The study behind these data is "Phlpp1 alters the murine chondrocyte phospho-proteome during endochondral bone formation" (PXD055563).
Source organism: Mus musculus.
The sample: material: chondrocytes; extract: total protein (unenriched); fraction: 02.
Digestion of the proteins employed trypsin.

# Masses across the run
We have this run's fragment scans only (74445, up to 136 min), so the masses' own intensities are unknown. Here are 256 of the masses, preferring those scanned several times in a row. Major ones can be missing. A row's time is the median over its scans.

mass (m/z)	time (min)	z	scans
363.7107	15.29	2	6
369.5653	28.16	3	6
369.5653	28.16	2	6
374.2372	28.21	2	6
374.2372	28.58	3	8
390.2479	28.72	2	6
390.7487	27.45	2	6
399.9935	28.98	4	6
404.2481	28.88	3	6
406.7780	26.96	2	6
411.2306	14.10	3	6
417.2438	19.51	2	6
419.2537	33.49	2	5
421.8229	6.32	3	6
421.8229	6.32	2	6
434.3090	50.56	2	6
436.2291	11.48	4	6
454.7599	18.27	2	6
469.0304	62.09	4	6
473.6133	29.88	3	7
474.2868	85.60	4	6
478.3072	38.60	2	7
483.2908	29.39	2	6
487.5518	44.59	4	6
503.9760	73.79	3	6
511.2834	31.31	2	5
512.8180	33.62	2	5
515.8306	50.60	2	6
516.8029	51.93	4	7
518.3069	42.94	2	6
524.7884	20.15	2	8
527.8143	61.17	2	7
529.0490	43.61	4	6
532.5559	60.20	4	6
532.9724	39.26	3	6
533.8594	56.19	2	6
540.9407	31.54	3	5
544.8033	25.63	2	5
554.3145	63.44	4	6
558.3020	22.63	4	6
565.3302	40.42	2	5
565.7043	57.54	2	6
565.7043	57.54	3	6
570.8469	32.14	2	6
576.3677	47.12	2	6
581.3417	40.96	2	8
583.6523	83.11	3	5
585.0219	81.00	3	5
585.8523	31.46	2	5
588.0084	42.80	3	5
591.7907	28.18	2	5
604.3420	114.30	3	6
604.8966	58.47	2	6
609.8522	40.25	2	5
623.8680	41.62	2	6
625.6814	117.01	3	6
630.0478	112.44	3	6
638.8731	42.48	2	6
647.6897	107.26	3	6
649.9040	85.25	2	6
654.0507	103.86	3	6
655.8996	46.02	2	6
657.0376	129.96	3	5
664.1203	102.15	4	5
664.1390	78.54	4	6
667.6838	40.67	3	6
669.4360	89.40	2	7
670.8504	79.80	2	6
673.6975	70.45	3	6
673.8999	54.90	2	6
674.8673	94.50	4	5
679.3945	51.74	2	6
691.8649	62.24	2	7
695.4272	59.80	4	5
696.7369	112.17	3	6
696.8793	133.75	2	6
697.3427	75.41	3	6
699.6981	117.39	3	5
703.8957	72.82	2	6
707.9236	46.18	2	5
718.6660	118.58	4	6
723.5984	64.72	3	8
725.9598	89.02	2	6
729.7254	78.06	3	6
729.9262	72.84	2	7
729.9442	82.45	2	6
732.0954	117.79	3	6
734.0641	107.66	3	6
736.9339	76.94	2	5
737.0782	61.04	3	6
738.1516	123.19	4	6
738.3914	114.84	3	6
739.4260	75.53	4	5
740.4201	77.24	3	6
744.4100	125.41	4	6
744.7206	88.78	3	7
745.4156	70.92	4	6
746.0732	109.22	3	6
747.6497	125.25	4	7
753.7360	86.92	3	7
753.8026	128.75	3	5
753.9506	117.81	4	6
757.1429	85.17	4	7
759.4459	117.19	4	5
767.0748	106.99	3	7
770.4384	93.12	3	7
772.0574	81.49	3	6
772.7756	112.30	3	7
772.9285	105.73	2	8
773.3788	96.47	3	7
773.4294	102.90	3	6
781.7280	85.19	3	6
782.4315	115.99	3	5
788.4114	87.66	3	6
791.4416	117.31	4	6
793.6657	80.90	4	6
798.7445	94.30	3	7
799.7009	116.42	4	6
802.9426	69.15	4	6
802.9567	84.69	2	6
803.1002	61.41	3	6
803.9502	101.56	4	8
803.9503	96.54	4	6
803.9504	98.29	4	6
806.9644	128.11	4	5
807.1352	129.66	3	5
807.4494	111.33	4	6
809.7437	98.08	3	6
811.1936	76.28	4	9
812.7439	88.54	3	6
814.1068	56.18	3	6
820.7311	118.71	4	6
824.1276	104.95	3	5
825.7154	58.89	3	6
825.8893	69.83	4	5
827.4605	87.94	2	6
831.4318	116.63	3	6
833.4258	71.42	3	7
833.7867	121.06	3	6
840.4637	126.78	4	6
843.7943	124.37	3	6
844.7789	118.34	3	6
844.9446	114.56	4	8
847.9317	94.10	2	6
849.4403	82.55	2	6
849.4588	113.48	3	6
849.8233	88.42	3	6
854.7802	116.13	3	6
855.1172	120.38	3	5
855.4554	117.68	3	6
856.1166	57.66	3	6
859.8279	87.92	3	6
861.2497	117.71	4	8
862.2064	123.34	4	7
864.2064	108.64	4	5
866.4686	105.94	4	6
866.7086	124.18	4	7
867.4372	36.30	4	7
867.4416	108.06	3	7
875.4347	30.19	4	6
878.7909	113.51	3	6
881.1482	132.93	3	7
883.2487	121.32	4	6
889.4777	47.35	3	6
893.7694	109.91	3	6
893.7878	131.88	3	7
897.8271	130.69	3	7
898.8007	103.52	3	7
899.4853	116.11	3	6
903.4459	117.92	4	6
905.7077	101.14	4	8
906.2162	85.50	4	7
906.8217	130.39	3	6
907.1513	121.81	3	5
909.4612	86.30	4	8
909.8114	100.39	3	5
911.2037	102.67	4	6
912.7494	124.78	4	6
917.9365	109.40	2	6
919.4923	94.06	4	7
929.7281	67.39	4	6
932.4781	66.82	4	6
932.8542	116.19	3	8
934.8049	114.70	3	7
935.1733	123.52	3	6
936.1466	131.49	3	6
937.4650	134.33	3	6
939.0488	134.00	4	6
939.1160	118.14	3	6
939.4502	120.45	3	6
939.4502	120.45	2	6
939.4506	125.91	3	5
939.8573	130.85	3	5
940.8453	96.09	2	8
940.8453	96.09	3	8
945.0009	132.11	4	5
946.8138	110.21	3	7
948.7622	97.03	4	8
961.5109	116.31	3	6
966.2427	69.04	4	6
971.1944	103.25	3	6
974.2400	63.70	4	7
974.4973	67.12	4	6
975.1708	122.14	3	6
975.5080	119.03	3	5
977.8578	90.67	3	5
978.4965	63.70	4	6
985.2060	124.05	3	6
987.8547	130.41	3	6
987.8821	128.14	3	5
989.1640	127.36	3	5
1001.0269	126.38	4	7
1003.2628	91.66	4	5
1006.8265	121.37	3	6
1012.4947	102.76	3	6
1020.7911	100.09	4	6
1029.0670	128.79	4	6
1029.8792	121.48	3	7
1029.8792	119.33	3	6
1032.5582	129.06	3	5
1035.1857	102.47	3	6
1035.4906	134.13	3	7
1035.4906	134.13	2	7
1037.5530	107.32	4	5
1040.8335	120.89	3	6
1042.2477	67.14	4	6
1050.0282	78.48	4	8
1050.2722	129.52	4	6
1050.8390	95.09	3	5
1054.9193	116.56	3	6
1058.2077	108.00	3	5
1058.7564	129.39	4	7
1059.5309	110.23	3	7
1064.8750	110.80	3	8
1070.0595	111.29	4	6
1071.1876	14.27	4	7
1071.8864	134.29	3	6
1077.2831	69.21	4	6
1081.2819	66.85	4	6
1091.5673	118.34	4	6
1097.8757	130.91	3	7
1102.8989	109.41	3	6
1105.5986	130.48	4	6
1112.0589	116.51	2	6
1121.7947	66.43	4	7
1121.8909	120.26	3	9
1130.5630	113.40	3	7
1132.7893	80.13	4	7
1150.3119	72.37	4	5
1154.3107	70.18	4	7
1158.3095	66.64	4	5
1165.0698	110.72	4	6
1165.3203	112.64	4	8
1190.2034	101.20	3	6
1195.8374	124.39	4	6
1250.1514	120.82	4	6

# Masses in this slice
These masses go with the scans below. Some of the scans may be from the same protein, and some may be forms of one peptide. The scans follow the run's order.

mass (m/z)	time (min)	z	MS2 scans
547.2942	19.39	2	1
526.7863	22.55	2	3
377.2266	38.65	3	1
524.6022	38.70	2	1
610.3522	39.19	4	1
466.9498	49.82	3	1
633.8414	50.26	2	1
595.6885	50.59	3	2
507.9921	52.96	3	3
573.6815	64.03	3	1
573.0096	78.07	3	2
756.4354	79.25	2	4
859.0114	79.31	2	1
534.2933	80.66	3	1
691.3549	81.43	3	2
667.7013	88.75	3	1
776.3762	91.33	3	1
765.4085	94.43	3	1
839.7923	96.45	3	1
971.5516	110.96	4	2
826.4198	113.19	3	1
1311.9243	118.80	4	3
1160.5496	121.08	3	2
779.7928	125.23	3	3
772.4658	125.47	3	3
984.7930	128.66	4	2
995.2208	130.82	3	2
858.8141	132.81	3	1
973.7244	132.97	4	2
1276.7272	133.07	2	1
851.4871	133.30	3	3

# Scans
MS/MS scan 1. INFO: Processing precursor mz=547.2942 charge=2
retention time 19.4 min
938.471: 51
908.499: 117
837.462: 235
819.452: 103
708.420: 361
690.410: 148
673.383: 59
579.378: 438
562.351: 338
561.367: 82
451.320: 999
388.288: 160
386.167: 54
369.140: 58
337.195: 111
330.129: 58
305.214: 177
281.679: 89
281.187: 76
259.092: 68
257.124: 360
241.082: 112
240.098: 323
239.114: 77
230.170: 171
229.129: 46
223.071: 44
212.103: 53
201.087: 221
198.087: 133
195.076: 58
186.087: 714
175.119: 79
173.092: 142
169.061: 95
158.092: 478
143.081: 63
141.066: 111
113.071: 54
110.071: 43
Interpreted peaks:
451.32  y(1) +K(tmtpro)
579.38  y(2) +Q
708.42  y(3) +E
837.46  y(4) +E
908.50  y(5) +A
186.09  b(2) +NA
257.12  b(3) +A
386.17  b(4) +E
561.37  y(2)-H2O
562.35  y(2)-NH3
690.41  y(3)-H2O
819.45  y(4)-H2O
169.06  b(2)-NH3
239.11  b(3)-H2O
240.10  b(3)-NH3
369.14  b(4)-NH3
158.09  a(2)
229.13  a(3)
143.08  internal AA
173.09  internal AE-CO
201.09  internal AE
241.08  internal EE-H2O
259.09  internal EE
330.13  internal AEE
305.21  cleaved tag
Possible peptides: {"NAAEEQK(tmtpro)": 0.99}
Protein: PRKR-interacting protein 1 (Prkrip1, Q9CWV6)

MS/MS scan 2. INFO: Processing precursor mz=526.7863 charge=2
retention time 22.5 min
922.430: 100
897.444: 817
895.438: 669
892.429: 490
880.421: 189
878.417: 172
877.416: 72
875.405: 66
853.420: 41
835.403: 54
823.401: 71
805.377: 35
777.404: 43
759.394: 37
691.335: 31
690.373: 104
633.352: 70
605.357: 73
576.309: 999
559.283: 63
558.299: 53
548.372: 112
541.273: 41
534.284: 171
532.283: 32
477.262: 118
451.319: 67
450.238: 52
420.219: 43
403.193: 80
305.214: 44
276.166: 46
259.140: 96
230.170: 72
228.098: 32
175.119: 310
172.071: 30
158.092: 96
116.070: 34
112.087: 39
Interpreted peaks:
175.12  y(1) +R
276.17  y(2) +T
420.22  y(4) +GS
576.31  y(6) +GV
691.34  y(7) +D
477.26  b(2) +(tmtpro)-GD
534.28  b(3) +G
633.35  b(4) +V
690.37  b(5) +G
777.40  b(6) +S
158.09  y(1)-NH3
259.14  y(2)-NH3
403.19  y(4)-NH3
558.30  y(6)-H2O
559.28  y(6)-NH3
759.39  b(6)-H2O
605.36  a(4)
112.09  immonium R-NH3
305.21  cleaved tag
Possible peptides: {"(tmtpro)-GDGVGSTR": 0.99}
Protein: Protein PRRC2A (Prrc2a, Q7TSC1)

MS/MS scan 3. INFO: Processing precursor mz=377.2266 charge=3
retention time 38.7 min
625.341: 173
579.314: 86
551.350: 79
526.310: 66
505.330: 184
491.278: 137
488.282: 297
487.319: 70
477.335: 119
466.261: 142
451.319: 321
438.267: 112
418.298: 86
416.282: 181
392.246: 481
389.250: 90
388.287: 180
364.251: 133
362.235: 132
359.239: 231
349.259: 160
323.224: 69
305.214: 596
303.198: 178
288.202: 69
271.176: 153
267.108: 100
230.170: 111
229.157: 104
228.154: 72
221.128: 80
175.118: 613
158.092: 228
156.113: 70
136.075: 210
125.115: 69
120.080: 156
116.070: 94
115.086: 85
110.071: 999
Interpreted peaks:
175.12  y(1) +R
288.20  y(2) +L
359.24  y(3) +A
488.28  y(4) +E
625.34  y(5) +H
392.25  b(1) +(tmtpro)-S
505.33  b(2) +I
158.09  y(1)-NH3
271.18  y(2)-NH3
487.32  b(2)-H2O
364.25  a(1)
477.34  a(2)
267.11  internal HE
110.07  immonium H
305.21  cleaved tag
Possible peptides: {"(tmtpro)-SIHEALR": 0.99}
Protein: Junction-mediating and -regulatory protein (Jmy, Q9QXM1)

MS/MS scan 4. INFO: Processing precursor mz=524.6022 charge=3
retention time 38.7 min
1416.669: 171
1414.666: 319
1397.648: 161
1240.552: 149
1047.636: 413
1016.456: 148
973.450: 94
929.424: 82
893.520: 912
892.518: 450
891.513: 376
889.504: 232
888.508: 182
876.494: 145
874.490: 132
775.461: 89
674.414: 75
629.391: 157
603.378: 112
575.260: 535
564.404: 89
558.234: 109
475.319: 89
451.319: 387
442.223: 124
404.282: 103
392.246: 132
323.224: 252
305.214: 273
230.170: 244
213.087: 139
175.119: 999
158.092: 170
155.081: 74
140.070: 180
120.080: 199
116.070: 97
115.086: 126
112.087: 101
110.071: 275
Interpreted peaks:
175.12  y(1) +R
575.26  y(5)
392.25  b(1) +(tmtpro)-S
158.09  y(1)-NH3
558.23  y(5)-NH3
929.42  y(8)-NH3
1016.46  y(9)-NH3
442.22  internal RPGM
112.09  immonium R-NH3
120.08  immonium F
305.21  cleaved tag
Possible peptides: {"(tmtpro)-SFSSQRPGMDR": 0.85}
Protein: Protein PRRC2A (Prrc2a, Q7TSC1)

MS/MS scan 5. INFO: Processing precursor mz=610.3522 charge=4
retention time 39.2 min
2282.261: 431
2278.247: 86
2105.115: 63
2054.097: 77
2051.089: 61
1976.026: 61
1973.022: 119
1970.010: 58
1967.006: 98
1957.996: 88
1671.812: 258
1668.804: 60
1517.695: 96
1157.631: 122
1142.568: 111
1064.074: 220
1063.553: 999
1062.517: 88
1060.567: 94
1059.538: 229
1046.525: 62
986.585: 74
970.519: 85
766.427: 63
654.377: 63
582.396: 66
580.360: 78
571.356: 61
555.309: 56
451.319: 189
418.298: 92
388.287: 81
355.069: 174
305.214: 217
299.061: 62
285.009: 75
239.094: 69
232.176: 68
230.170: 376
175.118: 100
Interpreted peaks:
451.32  y(1) +K(tmtpro)
580.36  y(2) +E
571.36  y(4)++ +K(tmtpro)E
305.21  cleaved tag
Possible peptides: {"(tmtpro)-K(tmtpro)SEGDGDK(tmtpro)EEK(tmtpro)": 0.90}
Protein: Serrate RNA effector molecule homolog (Srrt, Q99MR6)

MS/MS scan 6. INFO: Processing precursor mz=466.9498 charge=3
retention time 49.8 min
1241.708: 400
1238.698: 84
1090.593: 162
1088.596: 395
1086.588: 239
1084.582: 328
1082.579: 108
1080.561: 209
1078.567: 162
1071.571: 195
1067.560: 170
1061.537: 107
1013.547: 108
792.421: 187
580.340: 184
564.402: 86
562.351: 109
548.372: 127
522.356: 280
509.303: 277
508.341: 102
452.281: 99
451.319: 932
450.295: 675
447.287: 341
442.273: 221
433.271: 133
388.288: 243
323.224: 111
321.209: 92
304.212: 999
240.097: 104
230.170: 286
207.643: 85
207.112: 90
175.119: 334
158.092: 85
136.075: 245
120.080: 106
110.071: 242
Interpreted peaks:
175.12  y(1) +R
304.21  y(2)++ +K(tmtpro)
452.28  b(1) +(tmtpro)-F
509.30  b(2) +G
580.34  b(3) +A
792.42  b(5) +PD
158.09  y(1)-NH3
120.08  immonium F
Possible peptides: {"(tmtpro)-FGAPDK(tmtpro)R": 0.95}
Protein: Protein PRRC2A (Prrc2a, Q7TSC1)

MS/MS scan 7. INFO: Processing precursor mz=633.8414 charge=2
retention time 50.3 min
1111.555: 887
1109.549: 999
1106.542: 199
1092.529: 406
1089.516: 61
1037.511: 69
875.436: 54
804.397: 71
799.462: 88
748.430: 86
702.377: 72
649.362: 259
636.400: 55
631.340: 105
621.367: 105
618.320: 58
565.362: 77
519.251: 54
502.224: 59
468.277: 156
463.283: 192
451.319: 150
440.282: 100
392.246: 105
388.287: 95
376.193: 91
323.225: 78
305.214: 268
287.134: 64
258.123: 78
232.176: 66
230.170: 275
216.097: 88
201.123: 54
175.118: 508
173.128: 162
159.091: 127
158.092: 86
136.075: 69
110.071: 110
Interpreted peaks:
175.12  y(1) +R
519.25  y(4) +SQE
618.32  y(5) +V
804.40  y(6) +W
875.44  y(7) +A
392.25  b(1) +(tmtpro)-S
463.28  b(2) +A
649.36  b(3) +W
748.43  b(4) +V
158.09  y(1)-NH3
287.13  y(2)-NH3
502.22  y(4)-NH3
621.37  a(3)
159.09  immonium W
305.21  cleaved tag
Possible peptides: {"(tmtpro)-SAWVSQER": 0.99}
Protein: Junction-mediating and -regulatory protein (Jmy, Q9QXM1)

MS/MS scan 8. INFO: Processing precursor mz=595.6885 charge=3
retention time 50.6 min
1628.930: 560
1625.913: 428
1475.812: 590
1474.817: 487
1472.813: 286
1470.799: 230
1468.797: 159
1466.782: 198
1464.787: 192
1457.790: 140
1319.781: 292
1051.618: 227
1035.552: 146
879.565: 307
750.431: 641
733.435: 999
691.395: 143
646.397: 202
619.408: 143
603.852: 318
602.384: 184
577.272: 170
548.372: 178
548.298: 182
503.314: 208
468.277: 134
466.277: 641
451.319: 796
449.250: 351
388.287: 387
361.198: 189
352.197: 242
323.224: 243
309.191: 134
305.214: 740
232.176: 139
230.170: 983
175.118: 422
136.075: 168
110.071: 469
Interpreted peaks:
175.12  y(1) +R
466.28  y(4) +PPP
733.44  y(7) +PGL
603.85  b(6)++
1319.78  b(7) +L
352.20  y(3)-NH3
449.25  y(4)-NH3
691.40  internal EK(tmtpro)E
305.21  cleaved tag
Possible peptides: {"(tmtpro)-GEK(tmtpro)EPGLPPPR": 0.90}
Protein: Protein PRRC2A (Prrc2a, Q7TSC1)

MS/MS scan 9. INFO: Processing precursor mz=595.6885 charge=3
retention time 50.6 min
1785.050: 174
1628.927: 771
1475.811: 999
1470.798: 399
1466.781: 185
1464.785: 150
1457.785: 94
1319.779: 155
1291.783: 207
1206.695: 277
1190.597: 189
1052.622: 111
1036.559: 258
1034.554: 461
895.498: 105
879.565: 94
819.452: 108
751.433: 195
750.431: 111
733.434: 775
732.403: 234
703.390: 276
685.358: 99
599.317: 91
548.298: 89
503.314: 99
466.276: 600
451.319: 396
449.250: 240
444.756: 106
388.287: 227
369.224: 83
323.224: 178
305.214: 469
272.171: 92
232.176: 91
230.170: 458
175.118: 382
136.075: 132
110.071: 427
The same precursor as scan 8 and at about the same time. The peaks in common include scan 8's b(7), y(1), y(4) and y(7).
Interpreted peaks:
175.12  y(1) +R
272.17  y(2) +P
369.22  y(3) +P
466.28  y(4) +P
733.43  y(7) +PGL
1052.62  b(4)
1206.70  b(6) +PG
1319.78  b(7) +L
449.25  y(4)-NH3
1291.78  a(7)
1785.05  precursor
305.21  cleaved tag
Possible peptides: {"(tmtpro)-GEK(tmtpro)EPGLPPPR": 0.99}
Protein: Protein PRRC2A (Prrc2a, Q7TSC1)

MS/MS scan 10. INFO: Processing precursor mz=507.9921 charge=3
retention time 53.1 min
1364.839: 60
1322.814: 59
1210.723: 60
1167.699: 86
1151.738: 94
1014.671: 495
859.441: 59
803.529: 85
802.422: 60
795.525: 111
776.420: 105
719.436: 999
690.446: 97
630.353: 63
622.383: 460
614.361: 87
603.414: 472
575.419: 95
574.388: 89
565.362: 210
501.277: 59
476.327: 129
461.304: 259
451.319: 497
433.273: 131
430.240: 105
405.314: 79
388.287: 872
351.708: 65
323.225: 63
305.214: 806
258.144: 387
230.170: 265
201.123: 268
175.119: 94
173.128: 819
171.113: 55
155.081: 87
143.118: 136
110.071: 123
Interpreted peaks:
451.32  y(1) +K(tmtpro)
565.36  y(2) +N
622.38  y(3) +G
719.44  y(4) +P
1151.74  y(5) +K(tmtpro)
201.12  b(2) +SL
258.14  b(3) +G
803.53  b(5) +LK(tmtpro)
351.71  y(4)-NH3++
173.13  a(2)
143.12  internal LG-CO
155.08  internal PG
171.11  internal LG
603.41  internal GLK(tmtpro)
305.21  cleaved tag
Possible peptides: {"SLGLK(tmtpro)PGNK(tmtpro)": 0.99}
Protein: Eukaryotic translation elongation factor 1 epsilon-1 (Eef1e1, Q9D1M4)

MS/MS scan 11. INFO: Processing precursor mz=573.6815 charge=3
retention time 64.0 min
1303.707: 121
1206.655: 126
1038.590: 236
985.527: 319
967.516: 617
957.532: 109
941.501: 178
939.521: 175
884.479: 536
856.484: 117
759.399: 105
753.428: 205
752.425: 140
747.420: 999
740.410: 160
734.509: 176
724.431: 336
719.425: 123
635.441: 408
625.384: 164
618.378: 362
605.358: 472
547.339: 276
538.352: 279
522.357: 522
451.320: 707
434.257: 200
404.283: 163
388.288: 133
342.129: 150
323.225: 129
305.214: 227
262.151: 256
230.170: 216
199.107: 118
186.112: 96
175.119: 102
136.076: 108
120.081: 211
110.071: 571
Interpreted peaks:
451.32  y(1) +K(tmtpro)
522.36  y(2) +A
635.44  y(3) +I
734.51  y(4) +V
434.26  b(1) +(tmtpro)-E
547.34  b(2) +L
618.38  b(3) +A
747.42  b(4) +E
884.48  b(5) +H
985.53  b(6) +T
967.52  b(6)-H2O
719.43  a(4)
856.48  a(5)
957.53  a(6)
110.07  immonium H
305.21  cleaved tag
Possible peptides: {"(tmtpro)-ELAEHTVIAK(tmtpro)": 0.99}
Protein: Threonine--tRNA ligase 2, cytoplasmic (Tars3, Q8BLY2)
Apparently also in the isolation window: (tmtpro)-VSGGFPEDSSK(tmtpro), 3+, precursor 573.31. Ions: y(2) 538.35, b(4) 605.36, y(3) 625.38, y(4) 740.41, b(5) 752.43

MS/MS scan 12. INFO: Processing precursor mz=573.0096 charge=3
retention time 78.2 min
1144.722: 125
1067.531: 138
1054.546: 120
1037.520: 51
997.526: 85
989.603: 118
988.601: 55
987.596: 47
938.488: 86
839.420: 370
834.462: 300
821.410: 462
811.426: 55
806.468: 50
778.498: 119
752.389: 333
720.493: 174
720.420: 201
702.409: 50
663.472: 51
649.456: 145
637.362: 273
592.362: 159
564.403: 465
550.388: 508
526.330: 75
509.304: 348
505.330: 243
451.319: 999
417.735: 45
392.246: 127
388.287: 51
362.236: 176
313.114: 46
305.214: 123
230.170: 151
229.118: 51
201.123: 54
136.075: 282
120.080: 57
Interpreted peaks:
451.32  y(1) +K(tmtpro)
564.40  y(2) +L
663.47  y(3) +V
720.49  y(4) +G
392.25  b(1) +(tmtpro)-S
505.33  b(2) +L
592.36  b(3) +S
720.42  b(4) +Q
834.46  b(5) +N
997.53  b(6) +Y
1054.55  b(7) +G
702.41  b(4)-H2O
1037.52  b(7)-NH3
806.47  a(5)
201.12  internal LS
136.08  immonium Y
305.21  cleaved tag
Possible peptides: {"(tmtpro)-SLSQNYGVLK(tmtpro)": 0.99}
Protein: Peroxiredoxin-2 (Prdx2, Q61171)

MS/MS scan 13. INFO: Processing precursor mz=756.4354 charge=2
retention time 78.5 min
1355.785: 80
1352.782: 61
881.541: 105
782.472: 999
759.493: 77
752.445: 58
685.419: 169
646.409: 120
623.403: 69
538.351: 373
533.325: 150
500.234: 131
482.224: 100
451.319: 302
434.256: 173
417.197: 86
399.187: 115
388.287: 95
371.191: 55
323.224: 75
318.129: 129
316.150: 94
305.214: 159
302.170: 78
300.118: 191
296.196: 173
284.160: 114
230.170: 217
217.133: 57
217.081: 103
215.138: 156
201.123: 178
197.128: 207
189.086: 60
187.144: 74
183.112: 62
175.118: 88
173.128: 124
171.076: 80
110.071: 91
Interpreted peaks:
451.32  y(1) +K(tmtpro)
538.35  y(2) +S
685.42  y(3) +F
782.47  y(4) +P
881.54  y(5) +V
215.14  b(2) +IT
197.13  b(2)-H2O
296.20  b(3)-H2O
187.14  a(2)
171.08  internal TS-H2O
173.13  internal TV-CO
183.11  internal TV-H2O
189.09  internal TS
201.12  internal TV
217.08  internal SE
284.16  internal TVT-H2O
300.12  internal TSE-H2O
302.17  internal TVT
316.15  internal SEV
318.13  internal TSE
417.20  internal VTSE
305.21  cleaved tag
Possible peptides: {"ITVTSEVPFSK(tmtpro)": 0.99}
Protein: Large ribosomal subunit protein eL22 (Rpl22, P67984)

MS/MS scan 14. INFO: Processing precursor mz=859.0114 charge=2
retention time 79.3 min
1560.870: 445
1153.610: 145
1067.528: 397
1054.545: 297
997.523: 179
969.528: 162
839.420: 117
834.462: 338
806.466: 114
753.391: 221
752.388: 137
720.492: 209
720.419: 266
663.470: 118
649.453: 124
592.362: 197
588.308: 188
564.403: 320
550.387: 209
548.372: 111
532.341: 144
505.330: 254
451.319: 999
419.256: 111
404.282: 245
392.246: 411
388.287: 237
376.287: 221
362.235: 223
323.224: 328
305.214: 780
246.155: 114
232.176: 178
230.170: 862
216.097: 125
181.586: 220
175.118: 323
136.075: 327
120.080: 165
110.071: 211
Same neutral mass as scan 12, in a different charge state. The peaks in common include scan 12's b(4), b(5), b(6), b(7), y(1), y(2), y(3) and y(4).
Interpreted peaks:
451.32  y(1) +K(tmtpro)
564.40  y(2) +L
663.47  y(3) +V
720.49  y(4) +G
392.25  b(1) +(tmtpro)-S
505.33  b(2) +L
592.36  b(3) +S
720.42  b(4) +Q
834.46  b(5) +N
997.52  b(6) +Y
1054.55  b(7) +G
1153.61  b(8) +V
806.47  a(5)
969.53  a(6)
136.08  immonium Y
305.21  cleaved tag
Possible peptides: {"(tmtpro)-SLSQNYGVLK(tmtpro)": 0.99}
Protein: Peroxiredoxin-2 (Prdx2, Q61171)

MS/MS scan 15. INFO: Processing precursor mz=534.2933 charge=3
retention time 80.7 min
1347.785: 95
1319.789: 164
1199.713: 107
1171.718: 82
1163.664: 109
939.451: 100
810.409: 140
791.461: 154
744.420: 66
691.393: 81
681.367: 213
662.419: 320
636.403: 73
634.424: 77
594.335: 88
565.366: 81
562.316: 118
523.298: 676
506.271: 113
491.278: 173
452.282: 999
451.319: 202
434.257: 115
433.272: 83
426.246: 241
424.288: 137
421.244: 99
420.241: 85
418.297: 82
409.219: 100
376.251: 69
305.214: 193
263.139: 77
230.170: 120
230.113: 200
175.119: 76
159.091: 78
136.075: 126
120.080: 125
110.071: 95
Interpreted peaks:
175.12  y(1) +R
426.25  y(4) +PGP
523.30  y(5) +P
594.34  y(6) +A
681.37  y(7) +S
810.41  y(8) +E
939.45  y(9) +E
452.28  b(1) +(tmtpro)-F
662.42  b(3) +PL
791.46  b(4) +E
409.22  y(4)-NH3
506.27  y(5)-NH3
424.29  a(1)
634.42  a(3)
120.08  immonium F
305.21  cleaved tag
Possible peptides: {"(tmtpro)-FPLEESAPPGPR": 0.99}
Protein: Protein PRRC2A (Prrc2a, Q7TSC1)

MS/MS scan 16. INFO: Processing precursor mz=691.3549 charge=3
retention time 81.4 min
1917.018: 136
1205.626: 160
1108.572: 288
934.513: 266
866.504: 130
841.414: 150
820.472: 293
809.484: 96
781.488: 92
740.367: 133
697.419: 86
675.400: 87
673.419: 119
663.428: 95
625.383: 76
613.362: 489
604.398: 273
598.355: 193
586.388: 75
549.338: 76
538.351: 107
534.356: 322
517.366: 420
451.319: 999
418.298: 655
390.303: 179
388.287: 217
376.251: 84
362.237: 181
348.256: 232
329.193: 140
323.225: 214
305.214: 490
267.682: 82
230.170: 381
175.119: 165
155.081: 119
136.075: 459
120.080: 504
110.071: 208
Interpreted peaks:
451.32  y(1) +K(tmtpro)
598.36  y(2) +M(ox)
418.30  b(1) +(tmtpro)-L
517.37  b(2) +V
604.40  b(3) +S
820.47  b(5) +SE
934.51  b(6) +N
534.36  y(2)-CH4SO
697.42  y(3)-CH4SO
586.39  b(3)-H2O
673.42  b(4)-H2O
390.30  a(1)
120.08  immonium F
136.08  immonium Y
305.21  cleaved tag
Possible peptides: {"(tmtpro)-LVSSENFDDYM(ox)K(tmtpro)": 0.99}
Protein: Fatty acid-binding protein, adipocyte (Fabp4, P04117)

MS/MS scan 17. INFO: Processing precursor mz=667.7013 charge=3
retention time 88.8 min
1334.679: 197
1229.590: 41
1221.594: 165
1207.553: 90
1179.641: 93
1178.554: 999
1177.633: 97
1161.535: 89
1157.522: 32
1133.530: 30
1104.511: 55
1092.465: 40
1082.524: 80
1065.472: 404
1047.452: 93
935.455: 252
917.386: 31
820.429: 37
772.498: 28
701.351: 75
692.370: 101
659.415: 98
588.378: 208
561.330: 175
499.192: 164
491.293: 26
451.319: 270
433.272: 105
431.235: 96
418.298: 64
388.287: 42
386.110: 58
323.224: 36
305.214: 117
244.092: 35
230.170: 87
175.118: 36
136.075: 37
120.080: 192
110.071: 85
Interpreted peaks:
451.32  y(1) +K(tmtpro)
588.38  y(2) +H
659.42  y(3) +A
772.50  y(4) +L
433.27  b(1) +(tmtpro)-Q
561.33  b(2) +Q
692.37  b(3) +M
820.43  b(4) +Q
935.46  b(5) +D
1082.52  b(6) +F
1229.59  b(7) +F
110.07  immonium H
120.08  immonium F
305.21  cleaved tag
Possible peptides: {"(tmtpro)-QQMQDFFLAHK(tmtpro)": 0.99}
Protein: Serrate RNA effector molecule homolog (Srrt, Q99MR6)

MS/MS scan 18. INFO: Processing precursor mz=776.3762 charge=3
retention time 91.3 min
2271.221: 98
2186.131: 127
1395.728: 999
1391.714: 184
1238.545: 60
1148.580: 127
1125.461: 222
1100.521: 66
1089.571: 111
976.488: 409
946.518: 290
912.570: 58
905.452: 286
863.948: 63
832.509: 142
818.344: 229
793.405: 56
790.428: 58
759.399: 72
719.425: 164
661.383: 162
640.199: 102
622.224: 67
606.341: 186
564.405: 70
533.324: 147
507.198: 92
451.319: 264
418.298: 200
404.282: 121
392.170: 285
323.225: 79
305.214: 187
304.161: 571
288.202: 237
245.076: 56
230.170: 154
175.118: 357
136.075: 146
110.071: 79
Interpreted peaks:
175.12  y(1) +R
392.17  y(3) +GC(cam)
507.20  y(4) +D
622.22  y(5) +D
818.34  y(7) +PV
1125.46  y(10) +GSY
1238.55  y(11) +L
418.30  b(1) +(tmtpro)-L
533.32  b(2) +D
661.38  b(3) +Q
790.43  b(4) +E
905.45  b(5) +D
976.49  b(6) +A
1089.57  b(7) +L
136.08  immonium Y
305.21  cleaved tag
Possible peptides: {"(tmtpro)-LDQEDALLGSYPVDDGC(cam)R": 0.99}
Protein: Tubulin-folding cofactor B (Tbcb, Q9D1E6)

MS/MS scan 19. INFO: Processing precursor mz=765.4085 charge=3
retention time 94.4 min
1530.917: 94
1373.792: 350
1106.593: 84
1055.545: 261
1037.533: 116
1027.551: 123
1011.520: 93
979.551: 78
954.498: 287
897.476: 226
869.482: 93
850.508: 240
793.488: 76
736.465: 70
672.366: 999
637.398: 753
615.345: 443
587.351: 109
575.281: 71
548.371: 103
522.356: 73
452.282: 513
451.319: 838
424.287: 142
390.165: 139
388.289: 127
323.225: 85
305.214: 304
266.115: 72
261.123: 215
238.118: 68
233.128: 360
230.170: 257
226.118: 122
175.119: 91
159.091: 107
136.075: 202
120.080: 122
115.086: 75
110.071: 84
Interpreted peaks:
451.32  y(1) +K(tmtpro)
637.40  y(2) +W
736.47  y(3) +V
793.49  y(4) +G
850.51  y(5) +G
979.55  y(6) +E
452.28  b(1) +(tmtpro)-F
615.35  b(2) +Y
672.37  b(3) +G
897.48  b(5) +PQ
954.50  b(6) +G
1055.55  b(7) +T
1037.53  b(7)-H2O
424.29  a(1)
587.35  a(2)
869.48  a(5)
1027.55  a(7)
226.12  internal PQ
233.13  internal PY-CO
261.12  internal PY
390.17  internal PYE
120.08  immonium F
136.08  immonium Y
159.09  immonium W
305.21  cleaved tag
Possible peptides: {"(tmtpro)-FYGPQGTPYEGGVWK(tmtpro)": 0.99}
Protein: Ubiquitin-conjugating enzyme E2 H (Ube2h, P62257)

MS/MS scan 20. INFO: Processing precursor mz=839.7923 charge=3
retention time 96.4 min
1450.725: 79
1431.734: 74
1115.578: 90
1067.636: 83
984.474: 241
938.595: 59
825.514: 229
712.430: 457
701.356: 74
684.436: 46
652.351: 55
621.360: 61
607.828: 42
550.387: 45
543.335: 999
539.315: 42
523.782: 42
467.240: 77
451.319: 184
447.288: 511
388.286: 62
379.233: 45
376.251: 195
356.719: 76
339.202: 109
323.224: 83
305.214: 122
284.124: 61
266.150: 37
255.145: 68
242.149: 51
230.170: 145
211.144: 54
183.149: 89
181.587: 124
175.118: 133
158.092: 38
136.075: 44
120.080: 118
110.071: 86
Interpreted peaks:
175.12  y(1) +R
701.36  y(6)
984.47  y(9) +PAD
1450.73  y(13)
376.25  b(1) +(tmtpro)-A
447.29  b(2) +A
712.43  b(5) +PPA
825.51  b(6) +L
938.60  b(7) +L
1067.64  b(8) +E
158.09  y(1)-NH3
255.15  y(2)-NH3
684.44  a(5)
183.15  internal PL-CO
211.14  internal PL
242.15  internal LQ
266.15  internal APP
284.12  internal PAD
339.20  internal PLQ
379.23  internal PPAL
621.36  internal PPALLE
305.21  cleaved tag
Possible peptides: {"(tmtpro)-AAPPALLEPLQQPADVSQDPR": 0.90}
Protein: Mediator of RNA polymerase II transcription subunit 25 (Med25, Q8VCB2)

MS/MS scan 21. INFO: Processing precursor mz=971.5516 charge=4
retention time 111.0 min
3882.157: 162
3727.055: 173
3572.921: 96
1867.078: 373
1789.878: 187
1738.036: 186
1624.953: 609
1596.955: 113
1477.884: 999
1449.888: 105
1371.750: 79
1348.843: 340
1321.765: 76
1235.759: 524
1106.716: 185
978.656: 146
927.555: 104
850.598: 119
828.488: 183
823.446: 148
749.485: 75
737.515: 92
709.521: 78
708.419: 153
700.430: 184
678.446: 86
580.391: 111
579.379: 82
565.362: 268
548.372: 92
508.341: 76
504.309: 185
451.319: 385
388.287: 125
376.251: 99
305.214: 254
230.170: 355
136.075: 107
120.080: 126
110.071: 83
Interpreted peaks:
451.32  y(1) +K(tmtpro)
579.38  y(2) +Q
708.42  y(3) +E
823.45  y(4) +D
737.52  b(1) +(tmtpro)-K(tmtpro)
850.60  b(2) +L
978.66  b(3) +Q
1106.72  b(4) +Q
1235.76  b(5) +E
1348.84  b(6) +L
1477.88  b(7) +E
1624.95  b(8) +F
1738.04  b(9) +L
1867.08  b(10) +E
709.52  a(1)
1449.89  a(7)
1596.96  a(8)
120.08  immonium F
136.08  immonium Y
305.21  cleaved tag
Possible peptides: {"(tmtpro)-K(tmtpro)LQQELEFLEVQEEYIK(tmtpro)DEQK(tmtpro)": 0.99}
Protein: 26S proteasome regulatory subunit 6B (Psmc4, P54775)
Apparently also in the isolation window: (tmtpro)-AQPVQVAEGSEPDSFWEALGGK(tmtpro), 3+, precursor 970.84. Ions: b(2) 504.31, y(2) 508.34, y(3) 565.36, y(4) 678.45, b(4) 700.43, y(5) 749.49, b(5) 828.49, b(6) 927.56

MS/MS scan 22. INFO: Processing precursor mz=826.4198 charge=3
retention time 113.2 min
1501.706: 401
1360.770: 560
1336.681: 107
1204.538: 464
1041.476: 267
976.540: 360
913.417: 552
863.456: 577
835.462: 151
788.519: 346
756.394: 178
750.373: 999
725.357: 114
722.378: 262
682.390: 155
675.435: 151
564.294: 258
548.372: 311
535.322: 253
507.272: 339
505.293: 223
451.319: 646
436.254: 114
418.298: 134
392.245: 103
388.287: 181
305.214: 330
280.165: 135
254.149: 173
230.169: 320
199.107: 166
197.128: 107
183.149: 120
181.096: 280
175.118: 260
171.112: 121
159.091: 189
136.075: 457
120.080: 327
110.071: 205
Interpreted peaks:
175.12  y(1) +R
725.36  y(6)
913.42  y(8) +GM
1041.48  y(9) +Q
1204.54  y(10) +Y
1501.71  y(13) +PTV
392.25  b(1) +(tmtpro)-S
507.27  b(2) +N(deam)
564.29  b(3) +G
750.37  b(4) +W
863.46  b(5) +I
976.54  b(6) +L
722.38  a(4)
835.46  a(5)
171.11  internal PT-CO
181.10  internal PT-H2O
199.11  internal PT
136.08  immonium Y
159.09  immonium W
305.21  cleaved tag
Possible peptides: {"(tmtpro)-SN(deam)GWILPTVYQGMYNATTR": 0.99}
Protein: Aflatoxin B1 aldehyde reductase member 2 (Akr7a2, Q8CG76)

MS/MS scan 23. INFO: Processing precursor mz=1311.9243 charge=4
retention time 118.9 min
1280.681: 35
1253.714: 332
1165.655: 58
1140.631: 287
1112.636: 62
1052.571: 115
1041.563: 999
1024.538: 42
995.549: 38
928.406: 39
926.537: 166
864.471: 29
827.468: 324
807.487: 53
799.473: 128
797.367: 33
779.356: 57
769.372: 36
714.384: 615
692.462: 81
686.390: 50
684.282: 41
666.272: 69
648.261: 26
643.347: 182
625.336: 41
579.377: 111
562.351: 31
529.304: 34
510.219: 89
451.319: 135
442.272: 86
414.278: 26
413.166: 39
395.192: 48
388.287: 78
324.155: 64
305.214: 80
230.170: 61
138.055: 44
Interpreted peaks:
451.32  y(1) +K(tmtpro)
579.38  y(2) +Q
692.46  y(3) +I
807.49  y(4) +D
995.55  y(6) +GM
1052.57  y(7) +G
1165.66  y(8) +I
1280.68  y(9) +D
442.27  b(1) +(tmtpro)-H
529.30  b(2) +S
643.35  b(3) +N
714.38  b(4) +A
827.47  b(5) +L
926.54  b(6) +V
1041.56  b(7) +D
1140.63  b(8) +V
1253.71  b(9) +L
562.35  y(2)-NH3
625.34  b(3)-H2O
1024.54  b(7)-NH3
414.28  a(1)
686.39  a(4)
799.47  a(5)
1112.64  a(8)
324.16  internal PPE
395.19  internal PPEA
413.17  internal PEAD
510.22  internal PPEAD
305.21  cleaved tag
Possible peptides: {"(tmtpro)-HSNALVDVLPPEADSSIMMLTSDQK(tmtpro)PDVMYADIGGMDIQK(tmtpro)": 0.90}
Protein: 26S proteasome regulatory subunit 6B (Psmc4, P54775)

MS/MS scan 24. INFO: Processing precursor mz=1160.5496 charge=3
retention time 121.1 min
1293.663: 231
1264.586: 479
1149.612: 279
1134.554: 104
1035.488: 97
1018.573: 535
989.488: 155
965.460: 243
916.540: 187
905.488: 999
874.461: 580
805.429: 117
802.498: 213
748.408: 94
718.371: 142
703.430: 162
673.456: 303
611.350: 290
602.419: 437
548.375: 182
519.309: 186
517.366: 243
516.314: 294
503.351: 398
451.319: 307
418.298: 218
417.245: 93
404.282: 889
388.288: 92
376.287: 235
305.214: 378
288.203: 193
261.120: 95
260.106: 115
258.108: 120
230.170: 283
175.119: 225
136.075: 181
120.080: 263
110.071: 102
Interpreted peaks:
175.12  y(1) +R
288.20  y(2) +L
417.25  y(3) +E
516.31  y(4) +V
718.37  y(6) +SD
874.46  y(8) +GV
989.49  y(9) +N(deam)
404.28  b(1) +(tmtpro)-V
517.37  b(2) +I
703.43  b(4) +GE
905.49  b(6) +SD
1018.57  b(7) +I
1149.61  b(8) +M
376.29  a(1)
258.11  internal QE
260.11  internal MQ
120.08  immonium F
136.08  immonium Y
305.21  cleaved tag
Possible peptides: {"(tmtpro)-VIGESDIMQEFLSESDENYN(deam)GVSDVELR": 0.90}
Protein: Sorting nexin-27 (Snx27, Q3UHD6)

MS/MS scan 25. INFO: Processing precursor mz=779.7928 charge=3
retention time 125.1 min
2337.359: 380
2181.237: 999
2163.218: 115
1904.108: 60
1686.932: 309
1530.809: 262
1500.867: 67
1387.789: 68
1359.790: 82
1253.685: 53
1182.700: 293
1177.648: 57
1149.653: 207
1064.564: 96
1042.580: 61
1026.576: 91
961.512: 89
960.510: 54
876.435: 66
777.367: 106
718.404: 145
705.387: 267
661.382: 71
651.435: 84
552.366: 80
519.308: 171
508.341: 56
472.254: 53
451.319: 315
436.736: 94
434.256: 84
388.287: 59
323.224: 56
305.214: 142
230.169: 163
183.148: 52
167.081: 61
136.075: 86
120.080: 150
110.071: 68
Interpreted peaks: nothing assigned
Possible peptides: not identified

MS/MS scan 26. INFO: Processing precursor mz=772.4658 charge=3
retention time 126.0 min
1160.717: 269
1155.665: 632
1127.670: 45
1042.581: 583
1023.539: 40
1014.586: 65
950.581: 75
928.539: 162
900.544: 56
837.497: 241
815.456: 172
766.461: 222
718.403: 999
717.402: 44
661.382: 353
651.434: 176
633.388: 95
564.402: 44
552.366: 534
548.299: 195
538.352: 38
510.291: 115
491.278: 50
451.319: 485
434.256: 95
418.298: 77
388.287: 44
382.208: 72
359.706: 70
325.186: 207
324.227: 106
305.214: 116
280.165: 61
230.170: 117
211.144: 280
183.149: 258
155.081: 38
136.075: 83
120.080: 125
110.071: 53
Interpreted peaks:
451.32  y(1) +K(tmtpro)
552.37  y(2) +T
651.43  y(3) +V
766.46  y(4) +D
837.50  y(5) +A
950.58  y(6) +L
1160.72  y(8) +PL
434.26  b(1) +(tmtpro)-E
491.28  b(2) +G
548.30  b(3) +G
661.38  b(4) +L
718.40  b(5) +G
815.46  b(6) +P
928.54  b(7) +L
1042.58  b(8) +N
1155.67  b(9) +I
633.39  a(4)
900.54  a(7)
1014.59  a(8)
1127.67  a(9)
155.08  internal GP
183.15  internal PL-CO
211.14  internal PL
324.23  internal IPL
325.19  internal PLN
382.21  internal GPLN
510.29  internal PLLAD
305.21  cleaved tag
Possible peptides: {"(tmtpro)-EGGLGPLNIPLLADVTK(tmtpro)": 0.99}
Protein: Peroxiredoxin-2 (Prdx2, Q61171)

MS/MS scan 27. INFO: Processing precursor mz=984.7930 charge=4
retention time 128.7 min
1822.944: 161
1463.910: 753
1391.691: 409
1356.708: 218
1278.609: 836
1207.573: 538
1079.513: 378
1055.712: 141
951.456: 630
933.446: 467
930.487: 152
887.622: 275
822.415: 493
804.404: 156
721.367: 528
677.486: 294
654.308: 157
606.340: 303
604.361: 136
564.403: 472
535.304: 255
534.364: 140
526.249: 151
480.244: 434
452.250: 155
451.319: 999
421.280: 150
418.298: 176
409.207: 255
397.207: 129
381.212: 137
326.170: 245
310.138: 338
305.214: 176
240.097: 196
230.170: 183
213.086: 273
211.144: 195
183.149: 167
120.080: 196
Interpreted peaks:
451.32  y(1) +K(tmtpro)
564.40  y(2) +I
677.49  y(3) +L
887.62  y(5) +PL
1055.71  y(7) +AP
1463.91  y(11)
535.30  b(2) +(tmtpro)-TE
606.34  b(3) +A
721.37  b(4) +D
822.42  b(5) +T
951.46  b(6) +E
1079.51  b(7) +Q
1207.57  b(8) +Q
1278.61  b(9) +A
1391.69  b(10) +L
804.40  b(5)-H2O
933.45  b(6)-H2O
183.15  internal LP-CO
211.14  internal LP
213.09  internal PD
310.14  internal PPD
326.17  internal LPD
397.21  internal PDLA
409.21  internal PPDV
421.28  internal LPLP
480.24  internal PPDVA
526.25  internal PDLAE
534.36  internal PPLLI
654.31  internal PDLAEQ
120.08  immonium F
305.21  cleaved tag
Possible peptides: {"(tmtpro)-TEADTEQQALPLPDLAEQFAPPDVAPPLLIK(tmtpro)": 0.99}
Protein: Phosphatidylinositol 3-kinase regulatory subunit alpha (Pik3r1, P26450)

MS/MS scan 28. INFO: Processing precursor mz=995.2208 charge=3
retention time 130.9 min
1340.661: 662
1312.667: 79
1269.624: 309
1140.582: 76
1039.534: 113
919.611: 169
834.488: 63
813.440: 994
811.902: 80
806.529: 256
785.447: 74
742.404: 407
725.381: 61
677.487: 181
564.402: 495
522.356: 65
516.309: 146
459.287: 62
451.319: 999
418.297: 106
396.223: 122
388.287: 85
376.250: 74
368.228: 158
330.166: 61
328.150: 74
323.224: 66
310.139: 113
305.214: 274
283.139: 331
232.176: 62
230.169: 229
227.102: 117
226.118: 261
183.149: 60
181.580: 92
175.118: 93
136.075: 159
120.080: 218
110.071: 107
Interpreted peaks:
451.32  y(1) +K(tmtpro)
564.40  y(2) +L
677.49  y(3) +L
806.53  y(4) +E
919.61  y(5) +I
459.29  b(2) +(tmtpro)-PG
516.31  b(3) +G
742.40  b(5) +PE
813.44  b(6) +A
1039.53  b(8) +PE
1140.58  b(9) +T
1269.62  b(10) +E
1340.66  b(11) +A
785.45  a(6)
1312.67  a(11)
226.12  internal PQ
227.10  internal PE
283.14  internal PQG
310.14  internal PET-H2O
328.15  internal PET
330.17  internal ISE
396.22  internal PQGI
305.21  cleaved tag
Possible peptides: {"(tmtpro)-PGGPEAPETEAPQGISELIELLK(tmtpro)": 0.99}
Protein: Selenocysteine-specific elongation factor (Eefsec, Q9JHW4)

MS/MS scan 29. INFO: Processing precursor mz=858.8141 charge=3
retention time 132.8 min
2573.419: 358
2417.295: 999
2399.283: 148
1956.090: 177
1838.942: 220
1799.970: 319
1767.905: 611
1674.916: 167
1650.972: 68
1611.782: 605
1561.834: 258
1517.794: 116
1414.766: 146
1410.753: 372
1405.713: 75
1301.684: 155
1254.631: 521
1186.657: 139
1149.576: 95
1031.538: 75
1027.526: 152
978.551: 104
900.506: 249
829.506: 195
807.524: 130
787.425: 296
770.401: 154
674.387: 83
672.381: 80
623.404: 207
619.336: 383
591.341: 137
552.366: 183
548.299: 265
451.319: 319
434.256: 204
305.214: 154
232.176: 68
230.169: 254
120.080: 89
Interpreted peaks:
451.32  y(1) +K(tmtpro)
552.37  y(2) +T
623.40  y(3) +A
807.52  y(5) +AI
1186.66  y(8) +EID(na)
1301.68  y(9) +D
1414.77  y(10) +I
1561.83  y(11) +F
1674.92  y(12) +I
1956.09  y(15) +PAI
978.55  y(15)++
434.26  b(1) +(tmtpro)-E
548.30  b(2) +N
619.34  b(3) +A
787.43  b(5) +PA
900.51  b(6) +I
1767.91  b(13)
1838.94  b(14) +A
770.40  b(5)-NH3
591.34  a(3)
120.08  immonium F
305.21  cleaved tag
Possible peptides: {"(tmtpro)-ENAPAIIFIDEIDAIATK(tmtpro) and a sodium ion in place of a proton (+21.982 Da), position not fixed by the fragments": 0.90}
Protein: 26S proteasome regulatory subunit 6B (Psmc4, P54775)

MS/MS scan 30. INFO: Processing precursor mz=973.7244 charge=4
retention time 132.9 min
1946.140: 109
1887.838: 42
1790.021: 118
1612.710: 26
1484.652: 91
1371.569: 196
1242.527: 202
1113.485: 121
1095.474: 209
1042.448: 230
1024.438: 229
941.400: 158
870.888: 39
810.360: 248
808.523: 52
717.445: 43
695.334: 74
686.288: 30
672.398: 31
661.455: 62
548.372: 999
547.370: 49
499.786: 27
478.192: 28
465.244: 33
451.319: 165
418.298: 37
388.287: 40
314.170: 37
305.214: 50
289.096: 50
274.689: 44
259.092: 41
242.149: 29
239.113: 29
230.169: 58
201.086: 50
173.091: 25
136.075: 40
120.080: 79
Interpreted peaks:
451.32  y(1) +K(tmtpro)
548.37  y(2) +P
274.69  y(2)++
661.46  y(3) +I
808.52  y(4) +F
465.24  b(1) +(tmtpro)-C(cam)
695.33  b(3) +TE
810.36  b(4) +D
941.40  b(5) +M
1042.45  b(6) +T
1113.49  b(7) +A
1242.53  b(8) +E
1371.57  b(9) +E
1484.65  b(10) +L
1612.71  b(11) +Q
1887.84  b(13) +QF
1024.44  b(6)-H2O
1095.47  b(7)-H2O
173.09  internal TA
201.09  internal AE
242.15  internal LQ
259.09  internal EE
289.10  internal C(cam)Q
314.17  internal VVD
478.19  internal QYGE
120.08  immonium F
136.08  immonium Y
305.21  cleaved tag
Possible peptides: {"(tmtpro)-C(cam)TEDMTAEELQQFFC(cam)QYGEVVDVFIPK(tmtpro)": 0.99}
Protein: TAR DNA-binding protein 43 (Tardbp, Q921F2)

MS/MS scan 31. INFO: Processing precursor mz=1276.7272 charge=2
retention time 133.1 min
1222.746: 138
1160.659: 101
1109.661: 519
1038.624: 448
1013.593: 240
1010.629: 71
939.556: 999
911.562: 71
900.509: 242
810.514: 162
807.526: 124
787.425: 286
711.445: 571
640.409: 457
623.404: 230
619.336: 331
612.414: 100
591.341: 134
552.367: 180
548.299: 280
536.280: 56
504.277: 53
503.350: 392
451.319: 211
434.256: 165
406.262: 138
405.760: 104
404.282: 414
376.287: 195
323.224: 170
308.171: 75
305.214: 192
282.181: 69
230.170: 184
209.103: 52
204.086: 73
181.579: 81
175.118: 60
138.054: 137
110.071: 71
Against scan 29, the neutral mass is about 21.98 Da lighter. The peaks in common include scan 29's b(2), b(3), b(5), b(6), y(1), y(2), y(3) and y(5).
Interpreted peaks:
451.32  y(1) +K(tmtpro)
552.37  y(2) +T
623.40  y(3) +A
807.53  y(5) +AI
434.26  b(1) +(tmtpro)-E
548.30  b(2) +N
619.34  b(3) +A
787.43  b(5) +PA
900.51  b(6) +I
1013.59  b(7) +I
1160.66  b(8) +F
406.26  a(1)
591.34  a(3)
282.18  internal PAI
305.21  cleaved tag
Possible peptides: {"(tmtpro)-ENAPAIIFIDEIDAIATK(tmtpro)": 0.99}
Protein: 26S proteasome regulatory subunit 6B (Psmc4, P54775)

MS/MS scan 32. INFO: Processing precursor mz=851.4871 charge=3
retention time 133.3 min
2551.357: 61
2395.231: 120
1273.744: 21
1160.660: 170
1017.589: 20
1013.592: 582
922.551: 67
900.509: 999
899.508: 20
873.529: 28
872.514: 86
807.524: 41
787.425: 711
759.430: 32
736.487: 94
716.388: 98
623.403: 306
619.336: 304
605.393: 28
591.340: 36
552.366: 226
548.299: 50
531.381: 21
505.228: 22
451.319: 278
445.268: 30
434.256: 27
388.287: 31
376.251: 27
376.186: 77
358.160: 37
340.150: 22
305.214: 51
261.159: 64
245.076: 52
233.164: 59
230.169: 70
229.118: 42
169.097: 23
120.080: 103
The same neutral mass as scan 31, at another charge and at about the same time. Recurring here: that scan's b(5), b(6), b(7), b(8), y(1), y(2), y(3) and y(5).
Interpreted peaks:
451.32  y(1) +K(tmtpro)
552.37  y(2) +T
623.40  y(3) +A
736.49  y(4) +I
807.52  y(5) +A
922.55  y(6) +D
434.26  b(1) +(tmtpro)-E
548.30  b(2) +N
619.34  b(3) +A
716.39  b(4) +P
787.43  b(5) +A
900.51  b(6) +I
1013.59  b(7) +I
1160.66  b(8) +F
1273.74  b(9) +I
605.39  y(3)-H2O
591.34  a(3)
759.43  a(5)
872.51  a(6)
169.10  internal AP
229.12  internal ID
233.16  internal IF-CO
245.08  internal DE
261.16  internal IF
340.15  internal IDE-H2O
358.16  internal IDE
376.19  internal FID
505.23  internal FIDE
120.08  immonium F
305.21  cleaved tag
Possible peptides: {"(tmtpro)-ENAPAIIFIDEIDAIATK(tmtpro)": 0.99}
Protein: 26S proteasome regulatory subunit 6B (Psmc4, P54775)

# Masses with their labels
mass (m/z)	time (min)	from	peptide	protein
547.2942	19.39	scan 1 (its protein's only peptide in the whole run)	NAAEEQK(tmtpro)	Prkrip1 (rests on one peptide)
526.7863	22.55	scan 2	(tmtpro)-GDGVGSTR	Prrc2a
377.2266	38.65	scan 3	(tmtpro)-SIHEALR	Jmy
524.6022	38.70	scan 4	(tmtpro)-SFSSQRPGMDR	Prrc2a
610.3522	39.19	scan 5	(tmtpro)-K(tmtpro)SEGDGDK(tmtpro)EEK(tmtpro)	Srrt
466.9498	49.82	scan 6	(tmtpro)-FGAPDK(tmtpro)R	Prrc2a
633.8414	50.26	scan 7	(tmtpro)-SAWVSQER	Jmy
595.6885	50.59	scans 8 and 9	(tmtpro)-GEK(tmtpro)EPGLPPPR	Prrc2a
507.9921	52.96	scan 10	SLGLK(tmtpro)PGNK(tmtpro)	Eef1e1
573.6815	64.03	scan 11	(tmtpro)-ELAEHTVIAK(tmtpro)	Tars3
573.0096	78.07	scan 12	(tmtpro)-SLSQNYGVLK(tmtpro)	Prdx2
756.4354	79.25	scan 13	ITVTSEVPFSK(tmtpro)	Rpl22
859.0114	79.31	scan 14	(tmtpro)-SLSQNYGVLK(tmtpro)	Prdx2
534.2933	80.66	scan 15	(tmtpro)-FPLEESAPPGPR	Prrc2a
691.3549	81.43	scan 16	(tmtpro)-LVSSENFDDYM(ox)K(tmtpro)	Fabp4
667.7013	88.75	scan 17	(tmtpro)-QQMQDFFLAHK(tmtpro)	Srrt
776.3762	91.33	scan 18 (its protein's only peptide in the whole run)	(tmtpro)-LDQEDALLGSYPVDDGC(cam)R	Tbcb (rests on one peptide)
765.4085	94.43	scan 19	(tmtpro)-FYGPQGTPYEGGVWK(tmtpro)	Ube2h
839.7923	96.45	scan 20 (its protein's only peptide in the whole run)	(tmtpro)-AAPPALLEPLQQPADVSQDPR	Med25 (rests on one peptide)
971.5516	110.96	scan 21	(tmtpro)-K(tmtpro)LQQELEFLEVQEEYIK(tmtpro)DEQK(tmtpro)	Psmc4
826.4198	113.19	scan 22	(tmtpro)-SN(deam)GWILPTVYQGMYNATTR	Akr7a2
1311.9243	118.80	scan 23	(tmtpro)-HSNALVDVLPPEADSSIMMLTSDQK(tmtpro)PDVMYADIGGMDIQK(tmtpro)	Psmc4
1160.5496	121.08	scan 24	(tmtpro)-VIGESDIMQEFLSESDENYN(deam)GVSDVELR	Snx27
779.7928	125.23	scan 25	unknown	-
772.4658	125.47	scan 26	(tmtpro)-EGGLGPLNIPLLADVTK(tmtpro)	Prdx2
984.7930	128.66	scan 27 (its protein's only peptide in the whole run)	(tmtpro)-TEADTEQQALPLPDLAEQFAPPDVAPPLLIK(tmtpro)	Pik3r1 (rests on one peptide)
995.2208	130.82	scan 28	(tmtpro)-PGGPEAPETEAPQGISELIELLK(tmtpro)	Eefsec
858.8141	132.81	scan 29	(tmtpro)-ENAPAIIFIDEIDAIATK(tmtpro) with a sodium ion in place of a proton (+21.982 Da) (unlocalised)	Psmc4
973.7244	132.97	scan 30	(tmtpro)-C(cam)TEDMTAEELQQFFC(cam)QYGEVVDVFIPK(tmtpro)	Tardbp
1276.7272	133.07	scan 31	(tmtpro)-ENAPAIIFIDEIDAIATK(tmtpro)	Psmc4
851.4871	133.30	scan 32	(tmtpro)-ENAPAIIFIDEIDAIATK(tmtpro)	Psmc4

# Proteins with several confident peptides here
- Scans 2, 4, 6, 8, 9 and 15: 5 peptides of Protein PRRC2A (Prrc2a, Q7TSC1). These scans cover residues 495-501, 619-626, 854-865, 1380-1390 and 2148-2158 of its 2158 residues.
- Scans 3 and 7: 2 peptides of Junction-mediating and -regulatory protein (Jmy, Q9QXM1). These scans cover residues 660-667 and 954-960 of its 983 residues.
- Scans 5 and 17: 2 peptides of Serrate RNA effector molecule homolog (Srrt, Q99MR6). These scans cover residues 182-192 and 327-337 of its 875 residues.
- Scans 12, 14 and 26: 2 peptides of Peroxiredoxin-2 (Prdx2, Q61171). These scans cover residues 93-119 of its 198 residues.
- Scans 21, 23, 29, 31 and 32: 3 peptides of 26S proteasome regulatory subunit 6B (Psmc4, P54775). These scans cover residues 46-66, 135-174 and 256-273 of its 418 residues.